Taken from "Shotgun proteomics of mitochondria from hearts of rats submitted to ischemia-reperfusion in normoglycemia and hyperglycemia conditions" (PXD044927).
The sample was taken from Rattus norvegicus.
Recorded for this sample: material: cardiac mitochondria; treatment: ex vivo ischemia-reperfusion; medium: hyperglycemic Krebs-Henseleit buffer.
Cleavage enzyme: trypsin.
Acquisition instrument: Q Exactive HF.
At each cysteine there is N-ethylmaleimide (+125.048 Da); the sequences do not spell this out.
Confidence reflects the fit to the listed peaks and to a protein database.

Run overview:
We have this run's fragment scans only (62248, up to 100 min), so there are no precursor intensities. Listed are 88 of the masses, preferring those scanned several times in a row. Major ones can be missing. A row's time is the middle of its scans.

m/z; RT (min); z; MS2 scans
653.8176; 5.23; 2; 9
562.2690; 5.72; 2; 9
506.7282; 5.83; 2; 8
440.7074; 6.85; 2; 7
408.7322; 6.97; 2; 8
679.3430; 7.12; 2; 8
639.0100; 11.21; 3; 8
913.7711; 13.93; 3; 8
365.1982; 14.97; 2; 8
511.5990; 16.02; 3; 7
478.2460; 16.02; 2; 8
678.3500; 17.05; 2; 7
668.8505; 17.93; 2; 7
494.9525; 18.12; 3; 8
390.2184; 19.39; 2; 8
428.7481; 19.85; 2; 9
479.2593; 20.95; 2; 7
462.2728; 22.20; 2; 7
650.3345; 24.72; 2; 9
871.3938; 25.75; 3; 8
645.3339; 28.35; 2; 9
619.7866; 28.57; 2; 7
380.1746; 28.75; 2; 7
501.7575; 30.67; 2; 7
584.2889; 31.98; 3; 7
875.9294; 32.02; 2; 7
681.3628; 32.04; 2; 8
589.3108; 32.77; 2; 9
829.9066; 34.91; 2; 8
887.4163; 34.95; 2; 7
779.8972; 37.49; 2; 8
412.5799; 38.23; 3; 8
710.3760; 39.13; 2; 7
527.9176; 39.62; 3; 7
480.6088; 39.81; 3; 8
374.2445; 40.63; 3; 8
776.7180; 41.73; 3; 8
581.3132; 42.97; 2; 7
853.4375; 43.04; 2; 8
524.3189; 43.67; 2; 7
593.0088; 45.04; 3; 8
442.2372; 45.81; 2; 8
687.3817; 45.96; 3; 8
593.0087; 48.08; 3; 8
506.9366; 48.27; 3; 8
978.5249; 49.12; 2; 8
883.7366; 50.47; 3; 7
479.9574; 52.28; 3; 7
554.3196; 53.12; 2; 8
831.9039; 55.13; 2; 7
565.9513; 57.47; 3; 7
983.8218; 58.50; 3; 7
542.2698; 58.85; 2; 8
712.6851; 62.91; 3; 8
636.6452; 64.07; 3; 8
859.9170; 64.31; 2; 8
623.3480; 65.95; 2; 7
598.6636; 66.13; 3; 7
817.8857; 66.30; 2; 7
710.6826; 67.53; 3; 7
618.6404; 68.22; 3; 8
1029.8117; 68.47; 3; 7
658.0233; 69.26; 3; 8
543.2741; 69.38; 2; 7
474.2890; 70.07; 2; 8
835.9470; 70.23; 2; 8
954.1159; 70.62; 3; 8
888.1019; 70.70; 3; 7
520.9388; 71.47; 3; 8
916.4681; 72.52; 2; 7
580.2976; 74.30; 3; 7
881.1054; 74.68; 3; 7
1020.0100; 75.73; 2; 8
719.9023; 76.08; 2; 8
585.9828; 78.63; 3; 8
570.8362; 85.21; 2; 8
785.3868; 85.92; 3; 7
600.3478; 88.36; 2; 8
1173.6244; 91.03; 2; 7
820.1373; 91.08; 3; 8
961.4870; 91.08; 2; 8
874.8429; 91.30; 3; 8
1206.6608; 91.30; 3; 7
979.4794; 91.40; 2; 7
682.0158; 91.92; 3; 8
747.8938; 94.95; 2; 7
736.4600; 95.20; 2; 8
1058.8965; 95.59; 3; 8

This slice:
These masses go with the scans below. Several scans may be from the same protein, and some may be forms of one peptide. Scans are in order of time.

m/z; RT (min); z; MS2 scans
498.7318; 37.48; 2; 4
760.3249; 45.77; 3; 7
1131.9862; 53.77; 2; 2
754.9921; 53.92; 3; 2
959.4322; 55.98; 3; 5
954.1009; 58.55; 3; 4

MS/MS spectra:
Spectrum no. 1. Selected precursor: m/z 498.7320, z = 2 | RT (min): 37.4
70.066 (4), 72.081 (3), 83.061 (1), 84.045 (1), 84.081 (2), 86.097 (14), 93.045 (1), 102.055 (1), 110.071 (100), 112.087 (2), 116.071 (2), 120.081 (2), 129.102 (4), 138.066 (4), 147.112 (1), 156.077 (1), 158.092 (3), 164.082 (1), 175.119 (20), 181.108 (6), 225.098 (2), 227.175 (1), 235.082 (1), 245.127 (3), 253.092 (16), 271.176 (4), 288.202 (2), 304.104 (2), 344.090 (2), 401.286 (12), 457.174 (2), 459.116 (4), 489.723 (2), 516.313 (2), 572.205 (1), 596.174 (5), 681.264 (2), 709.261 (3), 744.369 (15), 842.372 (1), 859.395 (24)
Peak assignments: y1 +R (175.119) | y2 +L (288.202) | y3 +L (401.286) | y4 +D (516.313) | y5 +C (744.369) | y6 +D (859.395) | b2 +HD (253.092) | b4 +CD (596.174) | b5 +L (709.261) | y1-17 (158.092) | y2-17 (271.176) | y6-17 (842.372) | b2-18 (235.082) | a2 (225.098) | a5 (681.264) | precursor-18(2+) (489.723) | internal-LL (227.175) | internal-DC (344.090) | internal-CDL (457.174) | internal-DCD (459.116) | immonium L/I (86.097) | immonium H (110.071) | immonium R-17 (112.087)
First choice: HDCDLLR
Reliability: 0.99
Protein: Myosin-6 (Myh6, P02563) (or a close relative)

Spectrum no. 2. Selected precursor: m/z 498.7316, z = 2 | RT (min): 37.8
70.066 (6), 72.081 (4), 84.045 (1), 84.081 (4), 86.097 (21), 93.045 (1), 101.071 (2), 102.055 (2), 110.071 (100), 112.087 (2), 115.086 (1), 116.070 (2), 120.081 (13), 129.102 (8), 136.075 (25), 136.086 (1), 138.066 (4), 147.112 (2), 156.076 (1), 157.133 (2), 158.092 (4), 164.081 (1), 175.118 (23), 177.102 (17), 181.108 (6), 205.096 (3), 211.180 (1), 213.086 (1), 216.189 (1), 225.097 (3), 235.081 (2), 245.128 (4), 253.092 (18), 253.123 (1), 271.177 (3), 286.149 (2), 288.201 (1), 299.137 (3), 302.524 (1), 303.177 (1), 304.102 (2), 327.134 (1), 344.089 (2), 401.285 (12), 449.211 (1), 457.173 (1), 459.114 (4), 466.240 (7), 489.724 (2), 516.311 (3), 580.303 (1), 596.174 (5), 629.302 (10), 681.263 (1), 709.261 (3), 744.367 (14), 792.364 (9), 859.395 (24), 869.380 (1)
The same precursor as scan 1 and at about the same time. The peaks in common include scan 1's b4, b5, y1, y2, y3, y4, y5 and y6.
Peak assignments: y1 +R (175.118) | y2 +L (288.201) | y3 +L (401.285) | y4 +D (516.311) | y5 +C (744.367) | y6 +D (859.395) | b2 +HD (253.092) | b4 +CD (596.174) | b5 +L (709.261) | y1-17 (158.092) | y2-17 (271.177) | b2-18 (235.081) | a2 (225.097) | a5 (681.263) | precursor-18(2+) (489.724) | internal-DC (344.089) | internal-CDL (457.173) | internal-DCD (459.114) | immonium L/I (86.097) | immonium H (110.071) | immonium R-17 (112.087)
First choice: HDCDLLR
Reliability: 0.99
Protein: Myosin-6 (Myh6, P02563) (or a close relative)

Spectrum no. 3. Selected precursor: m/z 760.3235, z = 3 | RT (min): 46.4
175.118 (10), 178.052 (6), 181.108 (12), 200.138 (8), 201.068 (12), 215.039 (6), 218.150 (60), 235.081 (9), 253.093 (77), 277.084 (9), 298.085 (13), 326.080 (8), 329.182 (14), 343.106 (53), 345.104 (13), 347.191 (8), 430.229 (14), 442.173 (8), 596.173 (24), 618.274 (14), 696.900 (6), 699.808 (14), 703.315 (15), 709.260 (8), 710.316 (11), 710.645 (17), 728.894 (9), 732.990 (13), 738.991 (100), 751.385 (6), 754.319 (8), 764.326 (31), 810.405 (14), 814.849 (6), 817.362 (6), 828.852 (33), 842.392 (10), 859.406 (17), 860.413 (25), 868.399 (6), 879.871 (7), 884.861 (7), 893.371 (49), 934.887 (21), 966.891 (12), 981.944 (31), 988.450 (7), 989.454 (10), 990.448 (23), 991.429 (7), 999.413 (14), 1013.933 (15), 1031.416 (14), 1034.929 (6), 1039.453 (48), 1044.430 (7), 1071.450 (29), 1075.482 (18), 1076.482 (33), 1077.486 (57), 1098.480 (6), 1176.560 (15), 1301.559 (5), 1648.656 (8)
Compared with scan 1, the neutral mass is about 1282.50 Da heavier. Shared peaks include scan 1's b2, b4 and b5.
Peak assignments: y2 +AK (218.150) | y3 +E (347.191) | y8 (1044.430) | y13(2+) (842.392) | y15(2+) +CD (1013.933) | y16(2+) +D (1071.450) | b2 +HD (253.093) | b4 +CD (596.173) | b5 +L (709.260) | b9(2+) (618.274) | b10(2+) +Y (699.808) | b11(2+) +E (764.326) | b12(2+) +E (828.852) | b13(2+) +E (893.371) | b14(2+) +M[Oxidation] (966.891) | b15(2+) +E (1031.416) | y2-18 (200.138) | y3-18 (329.182) | y4-64 (430.229) | y15-64(2+) (981.944) | y16-64(2+) (1039.453) | b2-18 (235.081) | b13-17(2+) (884.861) | precursor-64(3+) (738.991) | precursor-18(3+) (754.319)
First choice: HDCDLLREQYEEEM[Oxidation]EAK
Reliability: 0.99
Protein: Myosin-6 (Myh6, P02563)
Another precursor seems to contribute: CNVSEGVAQCTR (2+), giving y1 (175.118) | b2 (343.106) | b3 (442.173) | y5 (703.315) | y7 (859.406) | y8 (988.450) | y9 (1075.482)

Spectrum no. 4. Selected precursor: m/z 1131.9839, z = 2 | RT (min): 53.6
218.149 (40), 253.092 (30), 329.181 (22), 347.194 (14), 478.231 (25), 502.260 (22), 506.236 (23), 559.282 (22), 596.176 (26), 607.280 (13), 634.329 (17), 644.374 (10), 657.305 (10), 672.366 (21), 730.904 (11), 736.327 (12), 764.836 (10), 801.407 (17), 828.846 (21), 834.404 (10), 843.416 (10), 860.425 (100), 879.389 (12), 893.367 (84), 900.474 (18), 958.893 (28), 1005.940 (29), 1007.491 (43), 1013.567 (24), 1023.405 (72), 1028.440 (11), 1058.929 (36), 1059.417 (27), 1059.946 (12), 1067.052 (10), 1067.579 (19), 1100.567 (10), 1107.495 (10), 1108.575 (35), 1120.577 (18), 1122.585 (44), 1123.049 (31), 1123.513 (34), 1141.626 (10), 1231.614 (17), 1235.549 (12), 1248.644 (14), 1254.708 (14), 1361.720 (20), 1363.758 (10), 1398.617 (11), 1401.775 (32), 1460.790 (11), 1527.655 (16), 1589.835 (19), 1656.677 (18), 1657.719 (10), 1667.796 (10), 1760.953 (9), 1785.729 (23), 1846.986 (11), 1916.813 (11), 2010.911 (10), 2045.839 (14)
Compared with scan 3, the neutral mass is about 16.00 Da lighter. Recurring here: that scan's b2, b4, b12(2+), b13(2+), y2 and y3. Moved by the same mass, divided by the ion's charge: scan 3's b14(2+) to 958.893, b15(2+) to 1023.405, y8 to 1028.440, y13(2+) to 834.404, y15(2+) to 1005.940.
Peak assignments: y2 +AK (218.149) | y3 +E (347.194) | y4 +M (478.231) | y5 +E (607.280) | y6 +E (736.327) | y8 +YE (1028.440) | y13 (1667.796) | y13(2+) (834.404) | y15 +CD (2010.911) | y15(2+) (1005.940) | b2 +HD (253.092) | b4 +CD (596.176) | b8 (1107.495) | b9 +Q (1235.549) | b10 +Y (1398.617) | b11 +E (1527.655) | b12 +E (1656.677) | b12(2+) (828.846) | b13 +E (1785.729) | b13(2+) (893.367) | b14 +M (1916.813) | b14(2+) (958.893) | b15 +E (2045.839) | b15(2+) (1023.405) | b16(2+) +A (1058.929) | y3-18 (329.181)
First choice: HDCDLLREQYEEEMEAK
Reliability: 0.99
Protein: Myosin-6 (Myh6, P02563)
Another precursor seems to contribute: KSQASGIEVIQLFPEKGNMGK (2+), giving b5 (502.260) | y5 (506.236) | b6 (559.282) | b7 (672.366) | b8 (801.407) | y8 (860.425) | b9 (900.474) | b10 (1013.567) | y10 (1120.577) | b11 (1141.626) | y11 (1248.644) | b12 (1254.708) | y12 (1361.720) | b13 (1401.775) | y13 (1460.790) | y14 (1589.835) | y17 (1846.986)

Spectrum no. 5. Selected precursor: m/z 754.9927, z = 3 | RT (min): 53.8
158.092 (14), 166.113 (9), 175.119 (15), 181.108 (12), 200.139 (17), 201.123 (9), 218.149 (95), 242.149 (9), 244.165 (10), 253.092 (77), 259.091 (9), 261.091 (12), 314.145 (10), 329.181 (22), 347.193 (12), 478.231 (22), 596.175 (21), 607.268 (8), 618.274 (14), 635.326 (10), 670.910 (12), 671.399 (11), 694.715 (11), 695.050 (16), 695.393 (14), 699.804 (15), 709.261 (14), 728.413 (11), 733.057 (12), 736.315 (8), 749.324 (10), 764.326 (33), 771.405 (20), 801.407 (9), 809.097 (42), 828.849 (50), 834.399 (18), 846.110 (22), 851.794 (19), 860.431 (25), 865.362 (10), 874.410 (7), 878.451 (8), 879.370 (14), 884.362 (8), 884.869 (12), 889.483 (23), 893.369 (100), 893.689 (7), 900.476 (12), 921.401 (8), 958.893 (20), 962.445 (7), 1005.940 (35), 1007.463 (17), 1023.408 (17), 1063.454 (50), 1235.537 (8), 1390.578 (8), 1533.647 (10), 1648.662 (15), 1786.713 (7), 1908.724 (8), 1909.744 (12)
The same neutral mass as scan 4, at another charge and at about the same time. Recurring here: that scan's b15(2+), y2, y3, y4, y5, y6, y13(2+) and y15(2+).
Peak assignments: y2 +AK (218.149) | y3 +E (347.193) | y4 +M (478.231) | y5 +E (607.268) | y6 +E (736.315) | y7 +E (865.362) | y13(2+) (834.399) | y15(2+) +CD (1005.940) | y16(2+) +D (1063.454) | b2 +HD (253.092) | b4 +CD (596.175) | b5 +L (709.261) | b9 (1235.537) | b9(2+) (618.274) | b10(2+) +Y (699.804) | b11(2+) +E (764.326) | b12(2+) +E (828.849) | b13(2+) +E (893.369) | b14(2+) +M (958.893) | b15(2+) +E (1023.408) | y2-18 (200.139) | y2-17 (201.123) | y3-18 (329.181) | b13-18(2+) (884.362) | b13-17(2+) (884.869) | precursor-17(3+) (749.324) | internal-EE (259.091) | internal-EM (261.091)
First choice: HDCDLLREQYEEEMEAK
Reliability: 0.99
Protein: Myosin-6 (Myh6, P02563)

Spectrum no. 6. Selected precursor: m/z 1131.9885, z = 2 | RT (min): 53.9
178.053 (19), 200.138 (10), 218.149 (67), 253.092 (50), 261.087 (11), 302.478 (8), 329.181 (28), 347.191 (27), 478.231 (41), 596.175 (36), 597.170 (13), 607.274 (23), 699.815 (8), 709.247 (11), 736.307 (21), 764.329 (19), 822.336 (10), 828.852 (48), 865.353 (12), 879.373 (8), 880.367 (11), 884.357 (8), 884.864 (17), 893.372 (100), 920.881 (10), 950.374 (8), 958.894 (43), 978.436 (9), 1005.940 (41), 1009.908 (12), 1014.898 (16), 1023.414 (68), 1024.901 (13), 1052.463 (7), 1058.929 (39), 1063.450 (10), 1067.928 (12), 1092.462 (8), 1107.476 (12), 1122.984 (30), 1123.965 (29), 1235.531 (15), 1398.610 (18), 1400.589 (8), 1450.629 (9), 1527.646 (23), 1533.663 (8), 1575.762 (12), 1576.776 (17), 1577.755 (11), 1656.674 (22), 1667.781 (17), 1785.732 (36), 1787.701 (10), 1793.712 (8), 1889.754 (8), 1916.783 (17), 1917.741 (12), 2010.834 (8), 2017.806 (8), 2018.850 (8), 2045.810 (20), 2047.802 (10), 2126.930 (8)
The same neutral mass as scan 5, in a different charge state and at about the same time. The peaks in common include that scan's y2, y3, y4, y5, y6, y7, y15(2+) and y16(2+).
Peak assignments: y2 +AK (218.149) | y3 +E (347.191) | y4 +M (478.231) | y5 +E (607.274) | y6 +E (736.307) | y7 +E (865.353) | y13 (1667.781) | y15(2+) +CD (1005.940) | y16(2+) +D (1063.450) | b2 +HD (253.092) | b4 +CD (596.175) | b5 +L (709.247) | b6 +L (822.336) | b7 +R (978.436) | b8 +E (1107.476) | b9 +Q (1235.531) | b10 +Y (1398.610) | b10(2+) (699.815) | b11 +E (1527.646) | b11(2+) (764.329) | b12 +E (1656.674) | b12(2+) (828.852) | b13 +E (1785.732) | b13(2+) (893.372) | b14 +M (1916.783) | b14(2+) (958.894) | b15 +E (2045.810) | b15(2+) (1023.414) | b16(2+) +A (1058.929) | y2-18 (200.138) | y3-18 (329.181) | b13-18(2+) (884.357) | b13-17(2+) (884.864) | b14-17(2+) (950.374) | b15-17(2+) (1014.898) | precursor-18(2+) (1122.984) | internal-EM (261.087)
First choice: HDCDLLREQYEEEMEAK
Reliability: 0.99
Protein: Myosin-6 (Myh6, P02563)

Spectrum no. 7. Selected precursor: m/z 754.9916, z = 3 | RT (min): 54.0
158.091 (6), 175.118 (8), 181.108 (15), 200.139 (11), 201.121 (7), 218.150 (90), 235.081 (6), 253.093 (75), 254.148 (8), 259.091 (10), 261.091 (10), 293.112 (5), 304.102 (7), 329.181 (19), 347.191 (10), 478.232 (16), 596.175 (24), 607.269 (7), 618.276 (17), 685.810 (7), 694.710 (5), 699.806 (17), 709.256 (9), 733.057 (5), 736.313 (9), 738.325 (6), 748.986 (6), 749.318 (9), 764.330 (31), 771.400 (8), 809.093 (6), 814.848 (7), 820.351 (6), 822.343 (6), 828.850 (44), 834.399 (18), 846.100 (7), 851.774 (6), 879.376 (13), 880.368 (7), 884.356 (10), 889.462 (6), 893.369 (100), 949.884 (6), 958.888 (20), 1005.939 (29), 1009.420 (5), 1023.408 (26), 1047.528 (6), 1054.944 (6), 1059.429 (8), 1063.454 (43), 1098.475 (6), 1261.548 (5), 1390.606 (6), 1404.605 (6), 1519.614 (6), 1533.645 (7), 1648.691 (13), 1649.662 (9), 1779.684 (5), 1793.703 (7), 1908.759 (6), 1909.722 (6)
The same neutral mass as scan 4, in a different charge state and at about the same time. Shared peaks include that scan's b15(2+), y2, y3, y4, y5, y6, y13(2+) and y15(2+).
Peak assignments: y2 +AK (218.150) | y3 +E (347.191) | y4 +M (478.232) | y5 +E (607.269) | y6 +E (736.313) | y13(2+) (834.399) | y15(2+) +CD (1005.939) | y16(2+) +D (1063.454) | b2 +HD (253.093) | b4 +CD (596.175) | b5 +L (709.256) | b6 +L (822.343) | b9(2+) +REQ (618.276) | b10(2+) +Y (699.806) | b11(2+) +E (764.330) | b12(2+) +E (828.850) | b13(2+) +E (893.369) | b14(2+) +M (958.888) | b15(2+) +E (1023.408) | y2-18 (200.139) | y2-17 (201.121) | y3-18 (329.181) | y16-17(2+) (1054.944) | b2-18 (235.081) | b14-18(2+) (949.884) | precursor-18(3+) (748.986) | precursor-17(3+) (749.318) | internal-EE (259.091) | internal-EM (261.091) | internal-YE (293.112)
First choice: HDCDLLREQYEEEMEAK
Reliability: 0.99
Protein: Myosin-6 (Myh6, P02563)

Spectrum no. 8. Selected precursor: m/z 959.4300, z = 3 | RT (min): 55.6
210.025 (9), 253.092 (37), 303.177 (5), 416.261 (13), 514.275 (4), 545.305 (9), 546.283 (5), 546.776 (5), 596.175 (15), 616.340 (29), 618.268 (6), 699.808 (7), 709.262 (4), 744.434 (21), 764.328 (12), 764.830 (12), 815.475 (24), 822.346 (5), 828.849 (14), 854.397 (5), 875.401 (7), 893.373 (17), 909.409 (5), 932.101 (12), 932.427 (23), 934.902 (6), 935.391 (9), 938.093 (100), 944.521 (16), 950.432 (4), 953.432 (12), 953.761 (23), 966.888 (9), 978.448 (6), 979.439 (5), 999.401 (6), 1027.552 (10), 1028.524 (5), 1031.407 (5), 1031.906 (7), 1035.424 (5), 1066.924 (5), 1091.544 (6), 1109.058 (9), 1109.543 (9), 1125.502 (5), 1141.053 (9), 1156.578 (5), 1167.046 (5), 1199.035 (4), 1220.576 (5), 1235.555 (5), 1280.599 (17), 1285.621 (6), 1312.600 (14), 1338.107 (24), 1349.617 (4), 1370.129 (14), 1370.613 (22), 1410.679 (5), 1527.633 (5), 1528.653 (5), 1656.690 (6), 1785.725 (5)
Relative to scan 3, the neutral mass is about 597.32 Da heavier. The peaks in common include that scan's b5, b9(2+), b10(2+), b11(2+), b12(2+), b13(2+), b14(2+) and b15(2+). Moved by the same mass, divided by the ion's charge: scan 3's y2 to 815.475 (y7 here), y3 to 944.521 (y8 here), y13(2+) to 1141.053 (y18(2+) here), y15(2+) to 1312.600 (y20(2+) here), y16(2+) to 1370.129 (y21(2+) here).
Peak assignments: y2 +QR (303.177) | y3 +L (416.261) | y4 +E (545.305) | y5 +A (616.340) | y6 +K (744.434) | y7 +A (815.475) | y8 +E (944.521) | y9 +M[Oxidation] (1091.544) | y9(2+) (546.283) | y10 +E (1220.576) | y11 +E (1349.617) | y18(2+) (1141.053) | y20(2+) +CD (1312.600) | y20(3+) (875.401) | y21(2+) +D (1370.129) | b2 +HD (253.092) | b4 +CD (596.175) | b5 +L (709.262) | b6 +L (822.346) | b7 +R (978.448) | b9 +EQ (1235.555) | b9(2+) (618.268) | b10(2+) +Y (699.808) | b11 +E (1527.633) | b11(2+) (764.328) | b12 +E (1656.690) | b12(2+) (828.849) | b13 +E (1785.725) | b13(2+) (893.373) | b14(2+) +M[Oxidation] (966.888) | b15(2+) +E (1031.407) | b16(2+) +A (1066.924) | y9-64 (1027.552) | y9-64(2+) (514.275) | y18-64(2+) (1109.058) | y20-64(2+) (1280.599) | y21-64(2+) (1338.107) | precursor-64(3+) (938.093) | precursor-18(3+) (953.432) | precursor-17(3+) (953.761) | b11(2+) iso1 (764.830) | b15(2+) iso1 (1031.906)
First choice: HDCDLLREQYEEEM[Oxidation]EAKAELQR
Reliability: 0.99
Protein: Myosin-6 (Myh6, P02563)

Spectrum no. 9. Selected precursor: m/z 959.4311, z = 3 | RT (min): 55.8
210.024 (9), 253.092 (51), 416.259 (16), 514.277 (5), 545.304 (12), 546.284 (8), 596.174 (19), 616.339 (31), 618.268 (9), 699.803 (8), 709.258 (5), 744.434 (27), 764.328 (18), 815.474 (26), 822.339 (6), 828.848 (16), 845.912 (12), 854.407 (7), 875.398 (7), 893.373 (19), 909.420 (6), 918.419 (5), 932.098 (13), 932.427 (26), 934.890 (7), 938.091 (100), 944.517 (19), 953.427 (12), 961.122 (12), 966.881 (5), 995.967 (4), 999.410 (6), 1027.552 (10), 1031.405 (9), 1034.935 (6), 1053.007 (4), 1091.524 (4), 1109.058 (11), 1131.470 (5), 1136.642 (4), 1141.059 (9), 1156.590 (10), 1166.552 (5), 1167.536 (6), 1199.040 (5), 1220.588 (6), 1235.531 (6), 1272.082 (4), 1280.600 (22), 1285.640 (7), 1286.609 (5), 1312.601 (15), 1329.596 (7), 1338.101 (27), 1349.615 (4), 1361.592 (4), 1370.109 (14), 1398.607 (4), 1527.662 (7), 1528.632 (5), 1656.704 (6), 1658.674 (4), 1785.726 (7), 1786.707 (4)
The same precursor as scan 8 and at about the same time. Shared peaks include that scan's y8, y9(2+), y10, y11, y18(2+), y20(2+), y20(3+) and y21(2+).
Peak assignments: y3 +LQR (416.259) | y4 +E (545.304) | y5 +A (616.339) | y6 +K (744.434) | y7 +A (815.474) | y8 +E (944.517) | y9(2+) +M[Oxidation] (546.284) | y10 +E (1220.588) | y11 +E (1349.615) | y18(2+) (1141.059) | y20(2+) +CD (1312.601) | y20(3+) (875.398) | y21(2+) +D (1370.109) | b2 +HD (253.092) | b4 +CD (596.174) | b5 +L (709.258) | b6 +L (822.339) | b9 +REQ (1235.531) | b9(2+) (618.268) | b10 +Y (1398.607) | b10(2+) (699.803) | b11 +E (1527.662) | b11(2+) (764.328) | b12 +E (1656.704) | b12(2+) (828.848) | b13 +E (1785.726) | b13(2+) (893.373) | b14(2+) +M[Oxidation] (966.881) | b15(2+) +E (1031.405) | y9-64 (1027.552) | y9-64(2+) (514.277) | y10-64 (1156.590) | y11-64 (1285.640) | y18-64(2+) (1109.058) | y20-64(2+) (1280.600) | y21-17(2+) (1361.592) | precursor-64(3+) (938.091) | precursor-18(3+) (953.427)
First choice: HDCDLLREQYEEEM[Oxidation]EAKAELQR
Reliability: 0.99
Protein: Myosin-6 (Myh6, P02563)

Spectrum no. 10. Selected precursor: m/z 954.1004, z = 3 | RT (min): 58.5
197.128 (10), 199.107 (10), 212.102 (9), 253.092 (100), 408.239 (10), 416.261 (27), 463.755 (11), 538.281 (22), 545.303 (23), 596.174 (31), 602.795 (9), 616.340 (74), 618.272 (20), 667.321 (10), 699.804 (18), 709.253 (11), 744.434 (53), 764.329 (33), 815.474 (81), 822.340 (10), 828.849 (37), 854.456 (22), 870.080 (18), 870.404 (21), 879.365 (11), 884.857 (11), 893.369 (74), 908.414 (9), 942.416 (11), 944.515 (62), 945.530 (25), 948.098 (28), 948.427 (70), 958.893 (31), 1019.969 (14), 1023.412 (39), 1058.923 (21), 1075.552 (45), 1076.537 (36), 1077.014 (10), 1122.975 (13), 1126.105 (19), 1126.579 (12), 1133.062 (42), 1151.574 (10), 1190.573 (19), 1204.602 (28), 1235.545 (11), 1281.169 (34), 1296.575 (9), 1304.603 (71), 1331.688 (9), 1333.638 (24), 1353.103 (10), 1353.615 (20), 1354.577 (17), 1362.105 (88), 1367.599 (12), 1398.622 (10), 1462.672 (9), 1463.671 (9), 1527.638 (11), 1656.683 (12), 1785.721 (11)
Relative to scan 8, the neutral mass is about 15.99 Da lighter. Shared peaks include scan 8's b13, b13(2+), y3, y4, y5, y6, y7 and y8. Moved by the same mass, divided by the ion's charge: that scan's b14(2+) to 958.893, b15(2+) to 1023.412, b16(2+) to 1058.923, y9 to 1075.552, y9(2+) to 538.281.
Peak assignments: y3 +LQR (416.261) | y4 +E (545.303) | y5 +A (616.340) | y6 +K (744.434) | y7 +A (815.474) | y7(2+) (408.239) | y8 +E (944.515) | y9 +M (1075.552) | y9(2+) (538.281) | y10 +E (1204.602) | y10(2+) (602.795) | y11 +E (1333.638) | y11(2+) (667.321) | y12 +E (1462.672) | y16(2+) (1019.969) | y18(2+) +LL (1133.062) | y19(2+) +D (1190.573) | y20(2+) +C (1304.603) | y21(2+) +D (1362.105) | y21(3+) (908.414) | b2 +HD (253.092) | b4 +CD (596.174) | b5 +L (709.253) | b6 +L (822.340) | b9 +REQ (1235.545) | b9(2+) (618.272) | b10 +Y (1398.622) | b10(2+) (699.804) | b11 +E (1527.638) | b11(2+) (764.329) | b12 +E (1656.683) | b12(2+) (828.849) | b13 +E (1785.721) | b13(2+) (893.369) | b14(2+) +M (958.893) | b15(2+) +E (1023.412) | b16(2+) +A (1058.923) | b17(2+) +K (1122.975) | y8-18(2+) (463.755) | y21-18(2+) (1353.103) | y21-17(2+) (1353.615) | b13-17(2+) (884.857) | precursor-18(3+) (948.098) | precursor-17(3+) (948.427) | y12 iso1 (1463.671)
First choice: HDCDLLREQYEEEMEAKAELQR
Reliability: 0.99
Protein: Myosin-6 (Myh6, P02563)

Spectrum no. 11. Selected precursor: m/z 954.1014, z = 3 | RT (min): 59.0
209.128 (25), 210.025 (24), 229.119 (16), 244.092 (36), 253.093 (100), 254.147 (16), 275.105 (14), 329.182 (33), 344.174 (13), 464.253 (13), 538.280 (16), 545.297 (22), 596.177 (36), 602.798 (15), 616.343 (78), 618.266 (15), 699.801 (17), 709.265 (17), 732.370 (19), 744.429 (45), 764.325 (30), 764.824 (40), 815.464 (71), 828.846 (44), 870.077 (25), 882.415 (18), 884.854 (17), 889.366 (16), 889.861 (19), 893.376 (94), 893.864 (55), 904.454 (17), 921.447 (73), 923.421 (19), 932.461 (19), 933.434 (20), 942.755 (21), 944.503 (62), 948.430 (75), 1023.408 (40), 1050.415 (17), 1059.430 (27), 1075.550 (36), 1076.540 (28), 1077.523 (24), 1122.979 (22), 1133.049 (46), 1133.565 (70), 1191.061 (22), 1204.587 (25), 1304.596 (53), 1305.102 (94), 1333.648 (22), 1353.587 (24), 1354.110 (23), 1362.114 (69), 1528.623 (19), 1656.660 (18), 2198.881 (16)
Same precursor as scan 10. Recurring here: that scan's y9, y9(2+), y10, y10(2+), y11, y18(2+), y20(2+) and y21(2+).
Peak assignments: y4 (545.297) | y5 +A (616.343) | y6 +K (744.429) | y7 +A (815.464) | y8 +E (944.503) | y9 +M (1075.550) | y9(2+) (538.280) | y10 +E (1204.587) | y10(2+) (602.798) | y11 +E (1333.648) | y17(2+) (1076.540) | y18(2+) +L (1133.049) | y20(2+) +CD (1304.596) | y21(2+) +D (1362.114) | b2 +HD (253.093) | b4 +CD (596.177) | b5 +L (709.265) | b9(2+) (618.266) | b10(2+) +Y (699.801) | b11(2+) +E (764.325) | b12 +E (1656.660) | b12(2+) (828.846) | b13(2+) +E (893.376) | b15(2+) +ME (1023.408) | b17(2+) +AK (1122.979) | y8-17(2+) (464.253) | y21-17(2+) (1353.587) | b13-17(2+) (884.854) | b16-17(2+) (1050.415) | precursor-17(3+) (948.430) | internal-DL (229.119) | internal-EAK (329.182) | b11(2+) iso1 (764.824) | y20(2+) iso1 (1305.102)
First choice: HDCDLLREQYEEEMEAKAELQR
Reliability: 0.99
Protein: Myosin-6 (Myh6, P02563)

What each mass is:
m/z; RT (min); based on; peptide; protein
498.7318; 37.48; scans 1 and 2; HDCDLLR; Myh6 (or a close relative)
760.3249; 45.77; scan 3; HDCDLLREQYEEEM[Oxidation]EAK; Myh6
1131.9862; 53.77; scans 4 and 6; HDCDLLREQYEEEMEAK; Myh6
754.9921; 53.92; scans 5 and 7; HDCDLLREQYEEEMEAK; Myh6
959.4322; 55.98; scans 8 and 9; HDCDLLREQYEEEM[Oxidation]EAKAELQR; Myh6
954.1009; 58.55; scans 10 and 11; HDCDLLREQYEEEMEAKAELQR; Myh6

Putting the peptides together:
- Scans 1, 2, 3, 4, 5, 6, 7, 8, 9, 10 and 11: 3 peptides of Myosin-6 (Myh6, P02563). These scans cover residues 1339-1360 of its 1938 residues. 1 of the peptides could also come from a close relative.